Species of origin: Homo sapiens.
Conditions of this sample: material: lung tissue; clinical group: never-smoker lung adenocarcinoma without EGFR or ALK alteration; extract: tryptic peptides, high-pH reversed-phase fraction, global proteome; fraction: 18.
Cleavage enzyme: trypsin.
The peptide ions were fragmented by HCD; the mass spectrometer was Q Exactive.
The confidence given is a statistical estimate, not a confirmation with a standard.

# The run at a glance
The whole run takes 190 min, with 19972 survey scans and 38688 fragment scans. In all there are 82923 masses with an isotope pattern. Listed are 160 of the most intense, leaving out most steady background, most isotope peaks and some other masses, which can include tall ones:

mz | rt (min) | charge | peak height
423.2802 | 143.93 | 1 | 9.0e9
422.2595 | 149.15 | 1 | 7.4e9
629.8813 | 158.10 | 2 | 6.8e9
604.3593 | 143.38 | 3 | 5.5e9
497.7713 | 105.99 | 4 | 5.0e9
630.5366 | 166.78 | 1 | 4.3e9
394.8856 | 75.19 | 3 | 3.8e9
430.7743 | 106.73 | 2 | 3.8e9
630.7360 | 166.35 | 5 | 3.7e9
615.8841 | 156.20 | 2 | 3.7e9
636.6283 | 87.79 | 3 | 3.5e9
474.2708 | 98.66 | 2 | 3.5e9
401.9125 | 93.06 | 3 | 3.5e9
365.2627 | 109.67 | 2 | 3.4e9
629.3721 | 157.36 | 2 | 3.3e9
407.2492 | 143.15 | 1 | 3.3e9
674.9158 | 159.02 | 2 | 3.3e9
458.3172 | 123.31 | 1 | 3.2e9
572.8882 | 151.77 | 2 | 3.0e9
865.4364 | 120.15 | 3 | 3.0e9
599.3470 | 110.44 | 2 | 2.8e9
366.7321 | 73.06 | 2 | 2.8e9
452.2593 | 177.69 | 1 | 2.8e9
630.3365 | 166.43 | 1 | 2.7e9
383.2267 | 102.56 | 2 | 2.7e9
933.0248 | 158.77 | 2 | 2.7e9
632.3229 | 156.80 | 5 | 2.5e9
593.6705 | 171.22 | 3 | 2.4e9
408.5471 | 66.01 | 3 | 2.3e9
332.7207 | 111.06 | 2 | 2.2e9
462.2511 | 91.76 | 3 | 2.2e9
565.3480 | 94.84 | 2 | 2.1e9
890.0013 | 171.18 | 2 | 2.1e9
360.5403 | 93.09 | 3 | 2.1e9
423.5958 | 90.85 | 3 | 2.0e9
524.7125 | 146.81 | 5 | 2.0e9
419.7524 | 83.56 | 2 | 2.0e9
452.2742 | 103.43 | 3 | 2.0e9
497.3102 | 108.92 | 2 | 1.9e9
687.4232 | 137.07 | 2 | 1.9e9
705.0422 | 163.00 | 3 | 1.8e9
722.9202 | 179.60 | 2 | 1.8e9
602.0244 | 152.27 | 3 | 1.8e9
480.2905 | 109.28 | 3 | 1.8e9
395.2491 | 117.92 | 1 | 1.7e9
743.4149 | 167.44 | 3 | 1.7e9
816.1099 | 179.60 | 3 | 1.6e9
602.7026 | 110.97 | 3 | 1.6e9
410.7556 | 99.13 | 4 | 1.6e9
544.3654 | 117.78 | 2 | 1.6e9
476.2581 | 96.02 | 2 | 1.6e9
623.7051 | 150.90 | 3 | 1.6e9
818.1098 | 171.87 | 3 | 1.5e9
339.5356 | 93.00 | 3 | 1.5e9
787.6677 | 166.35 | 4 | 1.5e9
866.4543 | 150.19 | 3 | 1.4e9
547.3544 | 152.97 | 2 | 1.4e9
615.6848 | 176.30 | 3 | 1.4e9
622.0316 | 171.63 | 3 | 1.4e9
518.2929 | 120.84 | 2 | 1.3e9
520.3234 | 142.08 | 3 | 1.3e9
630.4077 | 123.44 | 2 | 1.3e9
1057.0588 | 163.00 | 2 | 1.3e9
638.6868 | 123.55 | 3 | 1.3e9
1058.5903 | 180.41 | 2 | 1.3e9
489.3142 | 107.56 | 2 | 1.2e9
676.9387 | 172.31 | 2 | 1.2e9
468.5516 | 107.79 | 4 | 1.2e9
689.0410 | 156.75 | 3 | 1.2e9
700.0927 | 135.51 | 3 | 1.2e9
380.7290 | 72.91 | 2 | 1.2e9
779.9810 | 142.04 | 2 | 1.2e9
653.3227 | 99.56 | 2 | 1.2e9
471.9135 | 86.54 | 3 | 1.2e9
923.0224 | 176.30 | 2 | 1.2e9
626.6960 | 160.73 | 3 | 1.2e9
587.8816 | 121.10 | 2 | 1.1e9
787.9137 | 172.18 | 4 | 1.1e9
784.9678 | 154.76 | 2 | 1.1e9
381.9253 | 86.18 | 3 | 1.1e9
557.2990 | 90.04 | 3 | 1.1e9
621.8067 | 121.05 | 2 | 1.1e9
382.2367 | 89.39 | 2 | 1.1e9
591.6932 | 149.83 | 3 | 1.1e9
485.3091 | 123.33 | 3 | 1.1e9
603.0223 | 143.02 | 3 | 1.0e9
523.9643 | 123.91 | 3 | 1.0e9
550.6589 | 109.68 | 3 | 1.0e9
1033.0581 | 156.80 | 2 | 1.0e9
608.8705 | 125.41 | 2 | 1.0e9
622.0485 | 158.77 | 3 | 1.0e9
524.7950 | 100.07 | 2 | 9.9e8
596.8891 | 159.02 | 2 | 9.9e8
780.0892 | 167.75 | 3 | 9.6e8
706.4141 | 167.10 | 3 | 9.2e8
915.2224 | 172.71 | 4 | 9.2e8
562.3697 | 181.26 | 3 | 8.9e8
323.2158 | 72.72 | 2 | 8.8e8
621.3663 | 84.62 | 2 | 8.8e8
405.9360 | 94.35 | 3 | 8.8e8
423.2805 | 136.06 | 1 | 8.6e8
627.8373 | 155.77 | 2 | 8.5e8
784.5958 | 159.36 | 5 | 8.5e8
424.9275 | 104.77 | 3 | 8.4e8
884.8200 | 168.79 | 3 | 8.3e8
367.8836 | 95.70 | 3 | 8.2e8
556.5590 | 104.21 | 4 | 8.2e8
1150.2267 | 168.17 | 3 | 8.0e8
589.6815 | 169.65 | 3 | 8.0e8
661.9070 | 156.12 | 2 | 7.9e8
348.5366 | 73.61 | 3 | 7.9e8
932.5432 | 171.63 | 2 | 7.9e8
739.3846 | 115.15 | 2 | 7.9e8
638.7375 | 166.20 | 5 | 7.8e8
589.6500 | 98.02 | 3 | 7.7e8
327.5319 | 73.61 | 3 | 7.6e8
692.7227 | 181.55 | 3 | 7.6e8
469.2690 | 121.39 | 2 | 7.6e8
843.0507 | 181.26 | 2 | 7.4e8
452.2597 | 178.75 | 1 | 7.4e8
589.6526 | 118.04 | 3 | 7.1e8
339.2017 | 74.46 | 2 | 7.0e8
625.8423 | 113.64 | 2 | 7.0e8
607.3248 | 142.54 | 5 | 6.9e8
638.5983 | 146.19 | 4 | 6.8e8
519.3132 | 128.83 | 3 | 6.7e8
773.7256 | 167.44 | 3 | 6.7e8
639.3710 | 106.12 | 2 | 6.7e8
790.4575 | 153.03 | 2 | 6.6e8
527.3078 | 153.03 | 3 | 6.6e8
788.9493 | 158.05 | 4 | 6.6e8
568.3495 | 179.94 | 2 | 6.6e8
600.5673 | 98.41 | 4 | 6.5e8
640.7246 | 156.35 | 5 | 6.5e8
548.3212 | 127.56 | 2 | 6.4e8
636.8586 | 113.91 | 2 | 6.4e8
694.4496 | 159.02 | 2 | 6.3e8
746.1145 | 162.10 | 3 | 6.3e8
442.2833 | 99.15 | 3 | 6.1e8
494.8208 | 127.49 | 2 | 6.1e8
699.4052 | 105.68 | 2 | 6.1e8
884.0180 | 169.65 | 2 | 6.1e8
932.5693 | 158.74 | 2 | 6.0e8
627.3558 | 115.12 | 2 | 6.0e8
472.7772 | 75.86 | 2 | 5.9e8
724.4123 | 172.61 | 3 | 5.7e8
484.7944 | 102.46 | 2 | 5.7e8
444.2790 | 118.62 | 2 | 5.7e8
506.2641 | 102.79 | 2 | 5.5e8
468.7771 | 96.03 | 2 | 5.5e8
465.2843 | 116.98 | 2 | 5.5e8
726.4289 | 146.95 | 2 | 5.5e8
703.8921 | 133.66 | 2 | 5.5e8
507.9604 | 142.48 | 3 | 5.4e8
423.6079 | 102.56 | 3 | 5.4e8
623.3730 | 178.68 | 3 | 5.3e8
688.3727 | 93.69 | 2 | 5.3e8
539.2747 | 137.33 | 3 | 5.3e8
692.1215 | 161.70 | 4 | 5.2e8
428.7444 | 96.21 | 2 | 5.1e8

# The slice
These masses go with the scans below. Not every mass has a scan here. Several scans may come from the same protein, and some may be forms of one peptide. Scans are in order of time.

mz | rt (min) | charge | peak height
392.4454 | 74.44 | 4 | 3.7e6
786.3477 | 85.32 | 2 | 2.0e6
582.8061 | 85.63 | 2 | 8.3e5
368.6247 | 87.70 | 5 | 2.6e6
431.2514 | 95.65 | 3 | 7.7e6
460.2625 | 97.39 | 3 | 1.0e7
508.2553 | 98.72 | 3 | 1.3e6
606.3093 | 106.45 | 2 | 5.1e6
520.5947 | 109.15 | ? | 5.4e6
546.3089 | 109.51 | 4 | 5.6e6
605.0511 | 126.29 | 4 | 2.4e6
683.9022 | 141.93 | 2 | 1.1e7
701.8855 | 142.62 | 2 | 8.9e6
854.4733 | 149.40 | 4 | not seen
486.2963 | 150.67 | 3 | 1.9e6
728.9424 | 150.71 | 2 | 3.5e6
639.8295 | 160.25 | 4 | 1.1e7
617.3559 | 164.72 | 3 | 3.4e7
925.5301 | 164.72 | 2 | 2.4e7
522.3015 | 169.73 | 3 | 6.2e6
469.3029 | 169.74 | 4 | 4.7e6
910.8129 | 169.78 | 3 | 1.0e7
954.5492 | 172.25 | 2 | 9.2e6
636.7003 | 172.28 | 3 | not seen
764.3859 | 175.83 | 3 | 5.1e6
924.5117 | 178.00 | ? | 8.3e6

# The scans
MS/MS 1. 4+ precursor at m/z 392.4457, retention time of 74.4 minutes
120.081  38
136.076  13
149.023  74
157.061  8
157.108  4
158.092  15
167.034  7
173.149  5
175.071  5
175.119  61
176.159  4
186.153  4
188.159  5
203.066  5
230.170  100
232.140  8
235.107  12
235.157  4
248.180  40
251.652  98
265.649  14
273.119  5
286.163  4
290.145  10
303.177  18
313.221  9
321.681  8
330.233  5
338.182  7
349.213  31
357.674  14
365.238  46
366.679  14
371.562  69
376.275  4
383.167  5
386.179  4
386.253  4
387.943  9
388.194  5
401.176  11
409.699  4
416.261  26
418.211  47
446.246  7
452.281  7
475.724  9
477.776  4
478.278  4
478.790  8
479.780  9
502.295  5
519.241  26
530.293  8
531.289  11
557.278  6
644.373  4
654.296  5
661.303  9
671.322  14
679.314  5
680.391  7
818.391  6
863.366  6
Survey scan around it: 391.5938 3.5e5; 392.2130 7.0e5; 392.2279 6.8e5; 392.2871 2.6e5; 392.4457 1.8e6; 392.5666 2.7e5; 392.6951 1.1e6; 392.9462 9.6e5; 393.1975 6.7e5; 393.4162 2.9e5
Peak annotations:
mz,ion
175.119,y1
290.145,y2
475.724,y7^2
519.241,y8^2
530.293,b2
265.649,b2^2
366.679,b4^2
157.108,y1-H2O
158.092,y1-NH3
273.119,y2-NH3
401.176,y3-NH3
557.278,y4-NH3
671.322,y5-NH3
818.391,y6-NH3
409.699,y6-NH3^2
357.674,b4-H2O^2
365.238,a1
502.295,a2
387.943,parent-H2O^4
120.081,imm F
136.076,imm Y
230.170,whole tag
388.194,parent-H2O^4 iso1
Match: [+229.1629]-YHSDFNRQDR [confident, 99%]

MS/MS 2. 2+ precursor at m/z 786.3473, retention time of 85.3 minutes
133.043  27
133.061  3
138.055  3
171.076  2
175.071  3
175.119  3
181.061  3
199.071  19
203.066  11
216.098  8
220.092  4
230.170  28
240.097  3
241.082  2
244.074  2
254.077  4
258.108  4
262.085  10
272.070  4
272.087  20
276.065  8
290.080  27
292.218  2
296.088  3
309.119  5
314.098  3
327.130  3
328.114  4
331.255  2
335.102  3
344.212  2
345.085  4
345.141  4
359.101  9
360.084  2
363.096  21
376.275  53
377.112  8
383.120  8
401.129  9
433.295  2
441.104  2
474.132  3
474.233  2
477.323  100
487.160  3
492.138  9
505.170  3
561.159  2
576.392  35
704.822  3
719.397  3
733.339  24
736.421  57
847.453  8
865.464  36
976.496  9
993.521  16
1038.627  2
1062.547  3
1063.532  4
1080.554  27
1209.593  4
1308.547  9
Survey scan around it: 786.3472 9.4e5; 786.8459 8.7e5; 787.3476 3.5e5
Peak annotations:
mz,ion
376.275,y1
477.323,y2
576.392,y3
736.421,y4
865.464,y5
993.521,y6
1080.554,y7
1209.593,y8
203.066,b2
363.096,b3
492.138,b4
719.397,y4-NH3
847.453,y5-H2O
976.496,y6-NH3
1062.547,y7-H2O
1063.532,y7-NH3
345.085,b3-H2O
474.132,b4-H2O
561.159,b5-H2O
175.071,a2
335.102,a3
216.098,internal-SQ
240.097,internal-QE-H2O
258.108,internal-QE
262.085,internal-C[+57.0215]E-CO
272.070,internal-C[+57.0215]E-H2O
276.065,internal-DC[+57.0215]
290.080,internal-C[+57.0215]E
327.130,internal-ESQ-H2O
345.141,internal-ESQ
359.101,internal-C[+57.0215]ES-H2O
377.112,internal-C[+57.0215]ES
505.170,internal-C[+57.0215]ESQ
133.043,imm C(cam)
230.170,whole tag
Match: SDC[+57.0215]ESQEC[+57.0215]VTK[+229.1629] [confident, 99%]

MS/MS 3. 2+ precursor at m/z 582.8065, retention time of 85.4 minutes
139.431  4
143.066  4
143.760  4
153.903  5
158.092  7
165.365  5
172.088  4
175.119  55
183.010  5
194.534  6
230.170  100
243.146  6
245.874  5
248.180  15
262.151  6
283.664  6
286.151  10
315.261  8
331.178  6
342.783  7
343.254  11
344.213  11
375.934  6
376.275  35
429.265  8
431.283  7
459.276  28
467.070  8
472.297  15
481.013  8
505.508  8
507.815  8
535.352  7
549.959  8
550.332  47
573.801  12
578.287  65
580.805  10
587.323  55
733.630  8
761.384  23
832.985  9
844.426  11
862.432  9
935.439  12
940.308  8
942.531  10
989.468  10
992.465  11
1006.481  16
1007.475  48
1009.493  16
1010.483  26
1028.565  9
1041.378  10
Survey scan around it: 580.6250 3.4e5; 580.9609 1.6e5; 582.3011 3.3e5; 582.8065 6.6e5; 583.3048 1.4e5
Peak annotations:
mz,ion
175.119,y1
578.287,y5
343.254,b1
472.297,b2
587.323,b3
761.384,b5
862.432,b6
158.092,y1-NH3
286.151,y2-NH3
844.426,b6-H2O
315.261,a1
573.801,parent-H2O^2
230.170,whole tag
Match: [+229.1629]-LEDSSTQR [likely, 75%]

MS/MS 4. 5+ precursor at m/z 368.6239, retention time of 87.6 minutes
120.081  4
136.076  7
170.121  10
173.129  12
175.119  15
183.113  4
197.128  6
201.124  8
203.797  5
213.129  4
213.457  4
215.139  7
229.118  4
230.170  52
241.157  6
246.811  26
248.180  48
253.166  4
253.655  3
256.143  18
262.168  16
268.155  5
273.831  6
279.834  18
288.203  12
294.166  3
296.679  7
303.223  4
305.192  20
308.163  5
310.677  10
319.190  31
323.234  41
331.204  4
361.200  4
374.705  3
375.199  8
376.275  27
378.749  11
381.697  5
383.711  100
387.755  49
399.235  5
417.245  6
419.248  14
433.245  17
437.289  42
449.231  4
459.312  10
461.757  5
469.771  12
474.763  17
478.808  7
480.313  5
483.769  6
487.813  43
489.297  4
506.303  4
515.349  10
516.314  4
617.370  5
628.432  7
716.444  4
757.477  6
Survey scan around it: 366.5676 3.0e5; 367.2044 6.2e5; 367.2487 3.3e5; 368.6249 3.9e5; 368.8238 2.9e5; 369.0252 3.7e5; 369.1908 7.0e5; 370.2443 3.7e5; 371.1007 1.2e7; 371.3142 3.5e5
Peak annotations:
mz,ion
376.275,y1
323.234,y3^2
387.755,y4^2
437.289,y5^2
487.813,y6^2
262.168,b2^2
319.190,b3^2
213.129,b3^3
383.711,b4^2
256.143,b4^3
433.245,b5^2
483.769,b6^2
515.349,y2-NH3
628.432,y3-NH3
757.477,y4-NH3
378.749,y4-H2O^2
478.808,y6-H2O^2
506.303,b2-NH3
253.166,b2-H2O^2
253.655,b2-NH3^2
310.677,b3-NH3^2
374.705,b4-H2O^2
375.199,b4-NH3^2
474.763,b6-H2O^2
173.129,internal-VT-CO
183.113,internal-VT-H2O
201.124,internal-VT
229.118,internal-EV
399.235,internal-ELR
230.170,whole tag
Match: [+229.1629]-HRNEVTVELRK[+229.1629] [confident, 99%]

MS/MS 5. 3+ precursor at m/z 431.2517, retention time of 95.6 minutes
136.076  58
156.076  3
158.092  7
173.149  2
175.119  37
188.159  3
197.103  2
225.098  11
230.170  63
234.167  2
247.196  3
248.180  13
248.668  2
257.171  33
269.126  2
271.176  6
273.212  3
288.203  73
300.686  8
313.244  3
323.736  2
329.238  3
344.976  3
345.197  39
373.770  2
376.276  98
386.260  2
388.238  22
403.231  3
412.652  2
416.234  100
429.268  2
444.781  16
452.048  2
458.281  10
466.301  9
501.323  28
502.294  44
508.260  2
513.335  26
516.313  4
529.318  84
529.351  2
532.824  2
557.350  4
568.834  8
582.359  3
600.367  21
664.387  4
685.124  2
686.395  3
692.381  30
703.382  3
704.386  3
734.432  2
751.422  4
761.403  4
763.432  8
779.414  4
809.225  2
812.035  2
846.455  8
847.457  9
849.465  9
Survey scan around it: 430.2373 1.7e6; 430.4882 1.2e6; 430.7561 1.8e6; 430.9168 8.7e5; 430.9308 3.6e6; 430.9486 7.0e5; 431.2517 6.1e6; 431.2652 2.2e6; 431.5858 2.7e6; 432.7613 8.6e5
Peak annotations:
mz,ion
376.276,y1
513.335,y2
257.171,y2^2
600.367,y3
300.686,y3^2
763.432,y4
345.197,b1
416.234,b2
529.318,b3
692.381,b4
779.414,b5
582.359,y3-H2O
761.403,b5-H2O
388.238,a2
501.323,a3
664.387,a4
751.422,a5
197.103,internal-SH-CO
225.098,internal-SH
136.076,imm Y
230.170,whole tag
Match: [+229.1629]-DAIYSHK[+229.1629] [confident, 99%]

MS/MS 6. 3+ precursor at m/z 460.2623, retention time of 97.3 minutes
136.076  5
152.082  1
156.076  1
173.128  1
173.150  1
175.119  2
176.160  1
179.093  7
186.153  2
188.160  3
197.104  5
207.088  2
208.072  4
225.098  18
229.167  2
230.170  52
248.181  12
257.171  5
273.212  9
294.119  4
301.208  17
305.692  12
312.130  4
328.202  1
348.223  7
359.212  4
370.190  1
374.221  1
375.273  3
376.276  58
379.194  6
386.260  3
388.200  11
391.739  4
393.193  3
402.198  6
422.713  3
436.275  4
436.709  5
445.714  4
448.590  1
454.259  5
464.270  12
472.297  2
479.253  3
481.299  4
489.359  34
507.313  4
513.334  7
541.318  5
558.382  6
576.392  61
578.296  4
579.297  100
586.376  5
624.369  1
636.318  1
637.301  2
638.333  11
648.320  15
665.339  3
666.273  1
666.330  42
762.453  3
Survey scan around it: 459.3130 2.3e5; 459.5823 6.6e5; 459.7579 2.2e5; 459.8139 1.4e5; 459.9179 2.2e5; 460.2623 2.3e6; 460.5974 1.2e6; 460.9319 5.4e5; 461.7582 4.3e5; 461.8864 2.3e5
Peak annotations:
mz,ion
376.276,y1
489.359,y2
576.392,y3
301.208,b1
464.270,b2
579.297,b3
666.330,b4
402.198,b5^2
445.714,b6^2
558.382,y3-H2O
348.223,y4-H2O^2
391.739,y5-H2O^2
648.320,b4-H2O
393.193,b5-H2O^2
436.709,b6-H2O^2
273.212,a1
436.275,a2
638.333,a4
454.259,parent-H2O^3
197.104,internal-SH-CO
207.088,internal-SH-H2O
225.098,internal-SH
294.119,internal-SHS-H2O
312.130,internal-SHS
136.076,imm Y
230.170,whole tag
Match: [+229.1629]-AYDSHSLK[+229.1629] [confident, 99%]

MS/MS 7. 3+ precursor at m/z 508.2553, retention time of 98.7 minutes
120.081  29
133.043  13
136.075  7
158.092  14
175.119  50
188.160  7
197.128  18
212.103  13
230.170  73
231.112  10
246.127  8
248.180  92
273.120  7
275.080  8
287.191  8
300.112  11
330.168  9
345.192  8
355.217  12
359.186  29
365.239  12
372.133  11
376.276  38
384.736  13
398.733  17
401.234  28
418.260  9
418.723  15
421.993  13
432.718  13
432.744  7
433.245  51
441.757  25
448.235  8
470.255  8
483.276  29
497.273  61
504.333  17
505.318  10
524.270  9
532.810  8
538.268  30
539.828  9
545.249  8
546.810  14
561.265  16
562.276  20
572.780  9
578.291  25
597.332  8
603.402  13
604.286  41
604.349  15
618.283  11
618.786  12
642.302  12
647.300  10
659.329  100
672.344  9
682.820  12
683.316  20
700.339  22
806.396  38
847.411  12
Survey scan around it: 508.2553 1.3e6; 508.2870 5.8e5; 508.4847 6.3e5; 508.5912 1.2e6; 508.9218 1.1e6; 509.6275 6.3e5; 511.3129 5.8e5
Peak annotations:
mz,ion
175.119,y1
448.235,y3
562.276,y4
659.329,y5
330.168,y5^2
806.396,y6
618.786,y9^2
287.191,b1
401.234,b2
561.265,b3
359.186,b4^2
432.718,b5^2
538.268,b7^2
618.283,b8^2
158.092,y1-NH3
545.249,y4-NH3
642.302,y5-NH3
700.339,b4-NH3
847.411,b5-NH3
372.133,internal-PNC[+57.0215]
120.081,imm F
133.043,imm C(cam)
230.170,whole tag
Match: [+229.1629]-GNC[+57.0215]RFPNC[+57.0215]LR [confident, 99%]

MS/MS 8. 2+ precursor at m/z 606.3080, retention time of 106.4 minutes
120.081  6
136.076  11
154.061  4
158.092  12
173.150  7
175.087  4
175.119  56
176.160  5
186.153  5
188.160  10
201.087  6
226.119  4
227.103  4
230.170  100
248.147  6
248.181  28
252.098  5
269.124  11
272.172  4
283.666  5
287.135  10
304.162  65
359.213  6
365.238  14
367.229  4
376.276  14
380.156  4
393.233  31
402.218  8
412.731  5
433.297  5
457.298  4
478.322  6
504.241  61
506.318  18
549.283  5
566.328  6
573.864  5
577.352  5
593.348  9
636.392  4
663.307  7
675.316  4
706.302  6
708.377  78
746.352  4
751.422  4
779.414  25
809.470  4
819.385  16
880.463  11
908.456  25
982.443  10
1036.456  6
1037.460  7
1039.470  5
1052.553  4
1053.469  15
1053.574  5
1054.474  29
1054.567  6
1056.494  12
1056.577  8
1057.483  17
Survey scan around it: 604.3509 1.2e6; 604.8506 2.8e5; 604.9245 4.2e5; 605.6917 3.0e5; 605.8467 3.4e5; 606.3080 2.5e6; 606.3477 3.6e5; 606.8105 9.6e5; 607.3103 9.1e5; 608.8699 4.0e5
Peak annotations:
mz,ion
175.119,y1
304.162,y2
504.241,y4
706.302,y6
819.385,y7
393.233,b1
506.318,b2
593.348,b3
708.377,b4
779.414,b5
908.456,b6
158.092,y1-NH3
287.135,y2-NH3
365.238,a1
478.322,a2
751.422,a5
880.463,a6
201.087,internal-AE
136.076,imm Y
230.170,whole tag
Match: [+229.1629]-YLSDAEER [confident, 99%]

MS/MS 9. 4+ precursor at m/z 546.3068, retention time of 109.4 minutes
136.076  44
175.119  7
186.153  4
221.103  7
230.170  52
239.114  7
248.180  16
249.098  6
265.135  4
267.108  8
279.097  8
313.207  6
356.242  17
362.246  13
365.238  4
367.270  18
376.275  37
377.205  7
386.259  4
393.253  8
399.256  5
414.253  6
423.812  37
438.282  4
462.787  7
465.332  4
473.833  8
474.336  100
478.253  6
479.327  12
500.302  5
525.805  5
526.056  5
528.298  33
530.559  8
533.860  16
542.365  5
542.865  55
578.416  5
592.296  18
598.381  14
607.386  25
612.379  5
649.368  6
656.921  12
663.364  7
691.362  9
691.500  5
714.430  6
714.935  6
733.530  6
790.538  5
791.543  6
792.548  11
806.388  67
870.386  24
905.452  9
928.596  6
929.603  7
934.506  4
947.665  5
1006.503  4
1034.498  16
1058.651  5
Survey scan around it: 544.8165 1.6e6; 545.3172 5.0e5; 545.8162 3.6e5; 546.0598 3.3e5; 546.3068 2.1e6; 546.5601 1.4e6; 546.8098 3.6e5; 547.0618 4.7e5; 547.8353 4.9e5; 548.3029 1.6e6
Peak annotations:
mz,ion
376.275,y1
733.530,y2
367.270,y2^2
423.812,y3^2
947.665,y4
474.336,y4^2
542.865,y5^2
362.246,y5^3
607.386,y6^2
656.921,y7^2
438.282,y7^3
714.430,y8^2
377.205,b1
478.253,b2
592.296,b3
870.386,b5
465.332,y4-H2O^2
533.860,y5-H2O^2
598.381,y6-H2O^2
414.253,b2-CH4SO
528.298,b3-CH4SO
691.362,b4-CH4SO
806.388,b5-CH4SO
905.452,b6-CH4SO
1034.498,b7-CH4SO
221.103,internal-HT-H2O
239.114,internal-HT
249.098,internal-EH-H2O
267.108,internal-EH
279.097,internal-YD
136.076,imm Y
230.170,whole tag
714.935,y8^2 iso1
Match: [+229.1629]-M[+15.9949]TNYDVEHTIK[+229.1629]K[+229.1629] [confident, 99%]

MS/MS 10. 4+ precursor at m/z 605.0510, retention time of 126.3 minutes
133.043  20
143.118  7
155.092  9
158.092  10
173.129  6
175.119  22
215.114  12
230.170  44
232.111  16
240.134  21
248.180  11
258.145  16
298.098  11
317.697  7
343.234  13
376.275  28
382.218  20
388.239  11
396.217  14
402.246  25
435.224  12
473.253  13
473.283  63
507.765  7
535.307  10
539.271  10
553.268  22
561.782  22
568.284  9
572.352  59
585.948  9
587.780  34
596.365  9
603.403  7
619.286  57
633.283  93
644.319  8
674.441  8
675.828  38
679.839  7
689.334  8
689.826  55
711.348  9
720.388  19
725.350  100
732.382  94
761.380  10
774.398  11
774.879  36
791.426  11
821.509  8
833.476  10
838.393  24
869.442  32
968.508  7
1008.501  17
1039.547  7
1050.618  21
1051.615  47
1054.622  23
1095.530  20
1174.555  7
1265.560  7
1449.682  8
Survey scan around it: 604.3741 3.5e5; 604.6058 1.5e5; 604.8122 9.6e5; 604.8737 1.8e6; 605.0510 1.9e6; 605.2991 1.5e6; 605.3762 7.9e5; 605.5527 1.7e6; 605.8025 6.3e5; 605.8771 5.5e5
Peak annotations:
mz,ion
175.119,y1
402.246,y4
473.283,y5
572.352,y6
732.382,y7
869.442,y8
435.224,y8^2
968.508,y9
1039.547,y10
791.426,b4
396.217,b4^2
473.253,b6^2
553.268,b7^2
1265.560,b8
633.283,b8^2
689.826,b9^2
1449.682,b10
725.350,b10^2
774.879,b11^2
158.092,y1-NH3
215.114,y2-NH3
774.398,b4-NH3
298.098,internal-HC[+57.0215]
133.043,imm C(cam)
230.170,whole tag
Match: [+229.1629]-FREEPGC[+57.0215]C[+57.0215]IAVHC[+57.0215]VAGLGR [confident, 99%]

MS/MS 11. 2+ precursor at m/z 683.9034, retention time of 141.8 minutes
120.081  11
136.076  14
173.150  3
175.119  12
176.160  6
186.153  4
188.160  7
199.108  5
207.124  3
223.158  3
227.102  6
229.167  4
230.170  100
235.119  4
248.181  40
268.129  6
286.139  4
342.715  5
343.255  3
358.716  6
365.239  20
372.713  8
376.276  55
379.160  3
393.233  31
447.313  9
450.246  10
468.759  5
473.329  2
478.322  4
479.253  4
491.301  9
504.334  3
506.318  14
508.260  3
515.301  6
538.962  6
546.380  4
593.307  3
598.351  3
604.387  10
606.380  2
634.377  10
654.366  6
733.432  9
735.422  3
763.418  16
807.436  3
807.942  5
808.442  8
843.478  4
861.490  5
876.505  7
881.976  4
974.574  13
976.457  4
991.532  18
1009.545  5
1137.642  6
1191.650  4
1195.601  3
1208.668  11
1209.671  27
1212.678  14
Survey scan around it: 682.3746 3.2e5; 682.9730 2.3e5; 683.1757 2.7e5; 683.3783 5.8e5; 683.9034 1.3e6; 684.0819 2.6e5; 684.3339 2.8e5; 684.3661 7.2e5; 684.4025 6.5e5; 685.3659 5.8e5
Peak annotations:
mz,ion
376.276,y1
491.301,y2
604.387,y3
733.432,y4
861.490,y5
974.574,y6
393.233,b1
506.318,b2
634.377,b3
763.418,b4
876.505,b5
991.532,b6
843.478,y5-H2O
365.239,a1
478.322,a2
606.380,a3
735.422,a4
136.076,imm Y
230.170,whole tag
Match: [+229.1629]-YLQELDK[+229.1629] [confident, 99%]

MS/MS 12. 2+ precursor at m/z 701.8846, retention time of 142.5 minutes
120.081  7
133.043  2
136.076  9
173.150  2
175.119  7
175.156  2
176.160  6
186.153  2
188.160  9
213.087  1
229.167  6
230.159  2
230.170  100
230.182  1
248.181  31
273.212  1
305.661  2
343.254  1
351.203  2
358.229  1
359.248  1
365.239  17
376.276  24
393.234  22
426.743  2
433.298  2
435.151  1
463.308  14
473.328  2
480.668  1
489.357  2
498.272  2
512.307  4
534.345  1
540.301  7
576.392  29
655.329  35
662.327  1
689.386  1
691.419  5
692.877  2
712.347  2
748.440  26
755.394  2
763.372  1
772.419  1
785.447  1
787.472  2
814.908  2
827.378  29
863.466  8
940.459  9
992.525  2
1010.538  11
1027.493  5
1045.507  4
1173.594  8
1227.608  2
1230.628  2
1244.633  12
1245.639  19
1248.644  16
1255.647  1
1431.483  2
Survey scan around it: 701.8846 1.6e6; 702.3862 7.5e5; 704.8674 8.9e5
Peak annotations:
mz,ion
376.276,y1
463.308,y2
576.392,y3
691.419,y4
748.440,y5
863.466,y6
1010.538,y7
393.234,b1
540.301,b2
655.329,b3
712.347,b4
827.378,b5
940.459,b6
1027.493,b7
359.248,y1-NH3
992.525,y7-H2O
365.239,a1
512.307,a2
692.877,parent-H2O^2
435.151,internal-FDGD
120.081,imm F
136.076,imm Y
230.170,whole tag
Match: [+229.1629]-YFDGDLSK[+229.1629] [confident, 99%]

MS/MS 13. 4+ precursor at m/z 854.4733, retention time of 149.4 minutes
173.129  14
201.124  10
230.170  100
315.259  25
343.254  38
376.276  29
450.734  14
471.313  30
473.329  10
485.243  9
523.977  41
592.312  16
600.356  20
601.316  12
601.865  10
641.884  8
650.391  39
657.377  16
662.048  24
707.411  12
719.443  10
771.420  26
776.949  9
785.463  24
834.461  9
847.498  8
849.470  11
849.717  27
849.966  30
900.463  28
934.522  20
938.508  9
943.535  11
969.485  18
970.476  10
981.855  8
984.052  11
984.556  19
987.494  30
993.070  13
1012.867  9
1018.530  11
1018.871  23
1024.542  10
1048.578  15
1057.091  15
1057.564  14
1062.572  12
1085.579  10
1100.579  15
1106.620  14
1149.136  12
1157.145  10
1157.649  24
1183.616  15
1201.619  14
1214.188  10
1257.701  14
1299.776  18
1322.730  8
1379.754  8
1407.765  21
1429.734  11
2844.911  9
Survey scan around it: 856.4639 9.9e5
Peak annotations:
mz,ion
376.276,y1
601.865,y8^2
1299.776,y9
650.391,y9^2
707.411,y10^2
785.463,y11^2
523.977,y11^3
662.048,y15^3
1057.091,y16^2
1106.620,y17^2
1157.145,y18^2
938.508,y23^3
343.254,b1
471.313,b2
600.356,b3
657.377,b4
771.420,b5
900.463,b6
987.494,b7
1100.579,b8
1201.619,b9
1429.734,b11
719.443,y4-NH3
847.498,y5-NH3
776.949,y11-NH3^2
834.461,y12-NH3^2
934.522,y14-NH3^2
984.052,y15-NH3^2
1048.578,y16-NH3^2
969.485,b7-H2O
970.476,b7-NH3
1183.616,b9-H2O
315.259,a1
849.470,parent-H2O^4
849.717,parent-NH3^4
173.129,internal-SL-CO
201.124,internal-SL
230.170,whole tag
849.966,parent-NH3^4 iso1
984.556,y15-NH3^2 iso1
1157.649,y18^2 iso1
Match: [+229.1629]-LQEGNESLTVEVSIDRNPPQLQGFRK[+229.1629] as its M+2 isotope [confident, 98%]

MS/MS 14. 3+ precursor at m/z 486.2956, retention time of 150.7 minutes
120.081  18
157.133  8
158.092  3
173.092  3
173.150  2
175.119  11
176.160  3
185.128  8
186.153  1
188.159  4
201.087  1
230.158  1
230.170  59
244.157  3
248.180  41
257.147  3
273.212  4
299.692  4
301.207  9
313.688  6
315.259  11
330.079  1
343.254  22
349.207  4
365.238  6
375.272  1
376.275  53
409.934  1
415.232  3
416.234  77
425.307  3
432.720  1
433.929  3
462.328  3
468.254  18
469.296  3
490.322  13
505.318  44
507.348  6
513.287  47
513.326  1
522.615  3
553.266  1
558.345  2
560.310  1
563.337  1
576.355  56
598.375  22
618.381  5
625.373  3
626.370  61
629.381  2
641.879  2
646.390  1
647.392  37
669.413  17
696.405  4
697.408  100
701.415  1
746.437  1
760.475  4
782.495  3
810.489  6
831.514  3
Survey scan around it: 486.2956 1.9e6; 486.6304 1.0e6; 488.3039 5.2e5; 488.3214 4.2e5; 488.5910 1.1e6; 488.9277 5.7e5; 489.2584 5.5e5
Peak annotations:
mz,ion
376.275,y1
505.318,y2
576.355,y3
647.392,y4
760.475,y5
831.514,y6
301.207,b1
416.234,b2
513.287,b3
626.370,b4
697.408,b5
810.489,b6
244.157,y2-H2O^2
558.345,y3-H2O
629.381,y4-H2O
273.212,a1
598.375,a4
669.413,a5
782.495,a6
157.133,internal-LA-CO
173.092,internal-AE-CO
185.128,internal-LA
201.087,internal-AE
230.170,whole tag
Match: [+229.1629]-ADPLALAAEK[+229.1629] [confident, 99%]

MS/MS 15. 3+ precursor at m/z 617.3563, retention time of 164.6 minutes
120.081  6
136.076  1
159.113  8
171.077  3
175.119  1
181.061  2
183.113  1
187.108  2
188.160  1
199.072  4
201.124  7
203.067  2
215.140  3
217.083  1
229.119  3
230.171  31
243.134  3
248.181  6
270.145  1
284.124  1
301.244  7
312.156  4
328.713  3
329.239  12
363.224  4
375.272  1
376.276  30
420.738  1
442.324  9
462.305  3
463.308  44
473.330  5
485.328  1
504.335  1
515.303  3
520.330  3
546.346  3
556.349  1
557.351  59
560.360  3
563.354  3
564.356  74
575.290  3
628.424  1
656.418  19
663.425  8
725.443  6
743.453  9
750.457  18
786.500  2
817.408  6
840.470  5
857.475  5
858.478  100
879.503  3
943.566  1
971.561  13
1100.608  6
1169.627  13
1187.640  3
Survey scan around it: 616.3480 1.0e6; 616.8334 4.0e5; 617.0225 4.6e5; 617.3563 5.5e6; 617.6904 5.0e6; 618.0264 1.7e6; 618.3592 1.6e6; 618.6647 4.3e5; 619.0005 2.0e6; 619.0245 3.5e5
Peak annotations:
mz,ion
376.276,y1
463.308,y2
564.356,y3
663.425,y4
750.457,y5
879.503,y6
329.239,b1
442.324,b2
557.351,b3
656.418,b4
743.453,b5
858.478,b6
971.561,b7
1100.608,b8
1187.640,b9
546.346,y3-H2O
725.443,b5-H2O
840.470,b6-H2O
1169.627,b9-H2O
301.244,a1
628.424,a4
943.566,a7
159.113,internal-VS-CO
183.113,internal-VT-H2O
187.108,internal-VS
199.072,internal-ES-H2O
201.124,internal-VT
203.067,internal-SD
215.140,internal-LE-CO
217.083,internal-ES
229.119,internal-LD
243.134,internal-LE
230.171,whole tag
Match: [+229.1629]-VLDVSDLESVTSK[+229.1629] [confident, 99%]

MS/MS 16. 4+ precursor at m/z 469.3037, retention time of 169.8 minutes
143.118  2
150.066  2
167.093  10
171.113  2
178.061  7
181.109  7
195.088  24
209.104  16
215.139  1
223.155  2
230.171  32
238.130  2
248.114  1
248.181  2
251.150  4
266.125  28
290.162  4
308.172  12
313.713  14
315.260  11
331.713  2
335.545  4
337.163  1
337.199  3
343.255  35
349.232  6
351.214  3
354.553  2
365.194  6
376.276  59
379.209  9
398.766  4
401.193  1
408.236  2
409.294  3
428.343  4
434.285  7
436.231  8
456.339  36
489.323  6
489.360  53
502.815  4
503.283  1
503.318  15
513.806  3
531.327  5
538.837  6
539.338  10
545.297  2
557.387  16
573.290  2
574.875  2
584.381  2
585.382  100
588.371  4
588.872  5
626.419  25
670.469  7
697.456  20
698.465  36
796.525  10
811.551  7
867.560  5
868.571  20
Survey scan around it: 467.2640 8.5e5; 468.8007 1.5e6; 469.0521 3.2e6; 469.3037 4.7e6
Peak annotations:
mz,ion
376.276,y1
489.360,y2
626.419,y3
313.713,y3^2
697.456,y4
349.232,y4^2
796.525,y5
398.766,y5^2
867.560,y6
434.285,y6^2
502.815,y7^2
335.545,y7^3
531.327,y8^2
354.553,y8^3
343.255,b1
456.339,b2
585.382,b3
698.465,b4
811.551,b5
868.571,b6
503.318,b7^2
538.837,b8^2
588.371,b9^2
315.260,a1
428.343,a2
557.387,a3
670.469,a4
143.118,internal-IG-CO
167.093,internal-GH-CO
171.113,internal-IG
181.109,internal-HA-CO
195.088,internal-GH
209.104,internal-HA
223.155,internal-HL-CO
251.150,internal-HL
266.125,internal-GHA
308.172,internal-IGH
365.194,internal-GHAV
379.209,internal-IGHA
230.171,whole tag
539.338,b8^2 iso1
588.872,b9^2 iso1
Match: [+229.1629]-LLELIGHAVAHLK[+229.1629] as its M+2 isotope [confident, 99%]

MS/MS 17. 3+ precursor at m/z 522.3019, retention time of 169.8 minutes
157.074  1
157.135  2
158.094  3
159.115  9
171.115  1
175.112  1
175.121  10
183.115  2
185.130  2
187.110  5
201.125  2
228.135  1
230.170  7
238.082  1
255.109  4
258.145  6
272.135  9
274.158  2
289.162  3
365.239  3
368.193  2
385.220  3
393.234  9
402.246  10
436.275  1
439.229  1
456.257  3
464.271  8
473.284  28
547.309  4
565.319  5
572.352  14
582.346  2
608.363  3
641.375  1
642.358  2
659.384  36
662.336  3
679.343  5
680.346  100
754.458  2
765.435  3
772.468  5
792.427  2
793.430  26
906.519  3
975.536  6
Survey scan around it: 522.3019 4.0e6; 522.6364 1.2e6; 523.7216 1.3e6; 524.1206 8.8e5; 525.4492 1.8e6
Peak annotations:
mz,ion
175.121,y1
289.162,y2
402.246,y3
473.284,y4
572.352,y5
659.384,y6
772.468,y7
393.234,b1
464.271,b2
565.319,b3
680.346,b4
793.430,b5
906.519,b6
158.094,y1-NH3
272.135,y2-NH3
385.220,y3-NH3
456.257,y4-NH3
641.375,y6-H2O
642.358,y6-NH3
754.458,y7-H2O
547.309,b3-H2O
662.336,b4-H2O
975.536,b7-H2O
365.239,a1
436.275,a2
765.435,a5
157.135,internal-AL-CO
159.115,internal-SV-CO
171.115,internal-VA
183.115,internal-LS-H2O
185.130,internal-AL
187.110,internal-SV
201.125,internal-LS
228.135,internal-LN
258.145,internal-SVA
230.170,whole tag
Match: [+229.1629]-YATDLLSVALNR [confident, 99%]

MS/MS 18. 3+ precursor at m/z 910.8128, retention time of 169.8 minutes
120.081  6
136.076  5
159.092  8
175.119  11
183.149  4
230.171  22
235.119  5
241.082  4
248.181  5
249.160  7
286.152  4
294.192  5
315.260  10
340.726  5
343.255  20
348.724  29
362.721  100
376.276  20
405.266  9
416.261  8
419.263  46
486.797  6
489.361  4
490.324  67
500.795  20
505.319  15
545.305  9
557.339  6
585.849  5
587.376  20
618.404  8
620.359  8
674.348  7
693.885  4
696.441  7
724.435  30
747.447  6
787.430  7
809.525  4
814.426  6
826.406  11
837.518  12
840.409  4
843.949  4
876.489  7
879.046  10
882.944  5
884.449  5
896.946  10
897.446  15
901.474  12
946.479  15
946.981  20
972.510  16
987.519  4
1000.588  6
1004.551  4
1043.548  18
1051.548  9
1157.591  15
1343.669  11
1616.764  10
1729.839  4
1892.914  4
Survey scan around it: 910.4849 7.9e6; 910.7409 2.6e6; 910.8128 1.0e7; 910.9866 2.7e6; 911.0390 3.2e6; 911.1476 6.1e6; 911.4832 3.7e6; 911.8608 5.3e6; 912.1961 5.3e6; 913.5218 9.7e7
Peak annotations:
mz,ion
175.119,y1
416.261,y3
545.305,y4
674.348,y5
787.430,y6
901.474,y7
972.510,y8
1043.548,y9
1157.591,y10
1343.669,y11
1616.764,y14
1729.839,y15
1892.914,y16
343.255,b1
490.324,b2
587.376,b3
724.435,b4
362.721,b4^2
837.518,b5
419.263,b5^2
1000.588,b6
500.795,b6^2
557.339,b7^2
585.849,b8^2
693.885,b10^2
843.949,b12^2
286.152,y2-NH3
884.449,y7-NH3
620.359,b9-H2O^2
315.260,a1
696.441,a4
809.525,a5
235.119,internal-PH
120.081,imm F
136.076,imm Y
159.092,imm W
230.171,whole tag
Match: [+229.1629]-IFPHLYLGSEWNAANLEELQR as its M+1 isotope [confident, 99%]

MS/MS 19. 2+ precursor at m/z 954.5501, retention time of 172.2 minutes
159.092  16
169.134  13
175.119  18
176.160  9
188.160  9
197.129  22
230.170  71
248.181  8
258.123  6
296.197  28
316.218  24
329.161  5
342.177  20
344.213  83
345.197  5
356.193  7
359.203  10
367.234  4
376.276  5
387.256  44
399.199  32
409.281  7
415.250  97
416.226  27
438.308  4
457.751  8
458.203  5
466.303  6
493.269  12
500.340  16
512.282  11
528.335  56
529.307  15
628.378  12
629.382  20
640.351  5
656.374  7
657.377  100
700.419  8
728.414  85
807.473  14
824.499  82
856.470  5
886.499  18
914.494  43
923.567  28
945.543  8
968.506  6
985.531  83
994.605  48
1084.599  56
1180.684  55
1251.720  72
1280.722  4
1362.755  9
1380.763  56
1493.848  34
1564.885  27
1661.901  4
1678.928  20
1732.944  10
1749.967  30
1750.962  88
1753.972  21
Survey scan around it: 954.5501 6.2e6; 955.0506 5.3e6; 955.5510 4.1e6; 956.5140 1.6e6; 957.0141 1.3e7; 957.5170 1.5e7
Peak annotations:
mz,ion
175.119,y1
359.203,y3
416.226,y4
529.307,y5
628.378,y6
824.499,y8
923.567,y9
994.605,y10
1180.684,y11
1251.720,y12
1380.763,y13
1493.848,y14
1564.885,y15
344.213,b1
415.250,b2
528.335,b3
657.377,b4
728.414,b5
914.494,b6
985.531,b7
1084.599,b8
1280.722,b10
342.177,y3-NH3
399.199,y4-NH3
512.282,y5-NH3
807.473,y8-NH3
640.351,b4-NH3
968.506,b7-NH3
1362.755,b11-NH3
316.218,a1
387.256,a2
500.340,a3
629.382,a4
700.419,a5
886.499,a6
945.543,parent-H2O^2
169.134,internal-VP-CO
197.129,internal-VP
258.123,internal-AW
296.197,internal-VPV
329.161,internal-AWA
367.234,internal-AVPV
409.281,internal-PVVL
458.203,internal-EAWA
466.303,internal-PVVLG
159.092,imm W
230.170,whole tag
Match: [+229.1629]-NALEAWAVPVVLGPSR [confident, 99%]

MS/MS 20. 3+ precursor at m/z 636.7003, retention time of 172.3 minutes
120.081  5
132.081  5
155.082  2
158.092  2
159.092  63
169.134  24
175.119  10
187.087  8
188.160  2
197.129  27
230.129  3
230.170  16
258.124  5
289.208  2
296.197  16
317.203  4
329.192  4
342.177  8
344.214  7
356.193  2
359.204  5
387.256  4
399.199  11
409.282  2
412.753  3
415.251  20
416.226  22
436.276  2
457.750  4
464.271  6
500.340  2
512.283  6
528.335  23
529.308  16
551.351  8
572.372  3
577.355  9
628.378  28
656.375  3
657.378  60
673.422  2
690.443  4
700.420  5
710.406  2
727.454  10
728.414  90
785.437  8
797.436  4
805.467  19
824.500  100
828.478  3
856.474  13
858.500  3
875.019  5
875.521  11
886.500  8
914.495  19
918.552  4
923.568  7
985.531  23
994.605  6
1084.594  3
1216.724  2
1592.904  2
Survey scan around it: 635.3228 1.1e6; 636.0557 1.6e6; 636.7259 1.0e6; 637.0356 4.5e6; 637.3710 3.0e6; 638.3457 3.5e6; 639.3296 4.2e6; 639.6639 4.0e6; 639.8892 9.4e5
Same neutral mass as scan 19, at another charge and at about the same time. The peaks in common include scan 19's y1, y3, y4, y5, y6, y8, y9 and y10.
Peak annotations:
mz,ion
175.119,y1
359.204,y3
416.226,y4
529.308,y5
628.378,y6
727.454,y7
824.500,y8
412.753,y8^2
923.568,y9
994.605,y10
344.214,b1
415.251,b2
528.335,b3
657.378,b4
728.414,b5
914.495,b6
985.531,b7
1084.594,b8
158.092,y1-NH3
342.177,y3-NH3
399.199,y4-NH3
512.283,y5-NH3
710.406,b5-H2O
387.256,a2
500.340,a3
700.420,a5
886.500,a6
155.082,internal-GP
169.134,internal-VP-CO
197.129,internal-VP
230.129,internal-AW-CO
258.124,internal-AW
296.197,internal-VPV
409.282,internal-PVVL
159.092,imm W
230.170,whole tag
Match: [+229.1629]-NALEAWAVPVVLGPSR [confident, 99%]

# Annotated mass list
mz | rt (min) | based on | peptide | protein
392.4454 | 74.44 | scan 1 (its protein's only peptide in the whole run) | [+229.1629]-YHSDFNRQDR | SAFB (rests on one peptide)
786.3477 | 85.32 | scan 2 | SDC[+57.0215]ESQEC[+57.0215]VTK[+229.1629] | LANCL2
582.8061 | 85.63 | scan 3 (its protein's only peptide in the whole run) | [+229.1629]-LEDSSTQR (uncertain) | INO80, if the peptide is right (rests on one peptide)
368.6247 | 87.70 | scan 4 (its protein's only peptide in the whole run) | [+229.1629]-HRNEVTVELRK[+229.1629] | KPNA3 (rests on one peptide)
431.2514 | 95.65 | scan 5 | [+229.1629]-DAIYSHK[+229.1629] | ZC3HAV1
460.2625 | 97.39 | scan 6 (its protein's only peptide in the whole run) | [+229.1629]-AYDSHSLK[+229.1629] | DDX18 (rests on one peptide)
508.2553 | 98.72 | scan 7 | [+229.1629]-GNC[+57.0215]RFPNC[+57.0215]LR | ZC3HAV1
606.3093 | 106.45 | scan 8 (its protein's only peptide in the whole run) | [+229.1629]-YLSDAEER | OTUD7B (rests on one peptide)
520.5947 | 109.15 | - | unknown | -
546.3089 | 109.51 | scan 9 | [+229.1629]-M[+15.9949]TNYDVEHTIK[+229.1629]K[+229.1629] | ANXA6
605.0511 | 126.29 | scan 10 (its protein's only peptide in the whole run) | [+229.1629]-FREEPGC[+57.0215]C[+57.0215]IAVHC[+57.0215]VAGLGR | PTP4A1 (rests on one peptide)
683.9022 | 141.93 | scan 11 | [+229.1629]-YLQELDK[+229.1629] | FUT3 (or a close relative)
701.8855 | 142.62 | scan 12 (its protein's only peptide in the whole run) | [+229.1629]-YFDGDLSK[+229.1629] | GNPDA2 (rests on one peptide)
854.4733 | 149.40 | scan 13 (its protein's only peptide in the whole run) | [+229.1629]-LQEGNESLTVEVSIDRNPPQLQGFRK[+229.1629] as its M+2 isotope | STAT2 (rests on one peptide)
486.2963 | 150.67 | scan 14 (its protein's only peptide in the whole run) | [+229.1629]-ADPLALAAEK[+229.1629] | ALDH1L2 (rests on one peptide)
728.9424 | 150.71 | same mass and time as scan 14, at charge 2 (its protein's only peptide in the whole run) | [+229.1629]-ADPLALAAEK[+229.1629] | ALDH1L2 (rests on one peptide)
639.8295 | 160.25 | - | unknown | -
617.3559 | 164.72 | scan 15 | [+229.1629]-VLDVSDLESVTSK[+229.1629] | SSH3
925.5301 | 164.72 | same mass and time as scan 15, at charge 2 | [+229.1629]-VLDVSDLESVTSK[+229.1629] | SSH3
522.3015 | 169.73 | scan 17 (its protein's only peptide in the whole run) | [+229.1629]-YATDLLSVALNR | HSD17B7 (rests on one peptide)
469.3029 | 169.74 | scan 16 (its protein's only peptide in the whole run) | [+229.1629]-LLELIGHAVAHLK[+229.1629] as its M+2 isotope | IFIT2 (rests on one peptide)
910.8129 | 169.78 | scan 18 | [+229.1629]-IFPHLYLGSEWNAANLEELQR as its M+1 isotope | SSH3
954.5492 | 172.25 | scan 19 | [+229.1629]-NALEAWAVPVVLGPSR | FUT3 (or a close relative)
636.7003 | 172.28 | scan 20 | [+229.1629]-NALEAWAVPVVLGPSR | FUT3 (or a close relative)
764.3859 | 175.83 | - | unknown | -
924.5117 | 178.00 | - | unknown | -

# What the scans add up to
- Scans 5 and 7: 2 peptides of Zinc finger CCCH-type antiviral protein 1 (ZC3HAV1, Q7Z2W4). These scans cover residues 180-189 and 823-829 of its 902 residues.
- Scans 11, 19 and 20: 2 peptides of 3-galactosyl-N-acetylglucosaminide 4-alpha-L-fucosyltransferase FUT3 (FUT3, P21217). These scans cover residues 263-278 and 305-311 of its 361 residues. Each could also come from a close relative.
- Scans 15 and 18: 2 peptides of Protein phosphatase Slingshot homolog 3 (SSH3, Q8TE77). These scans cover residues 282-294 and 332-352 of its 659 residues.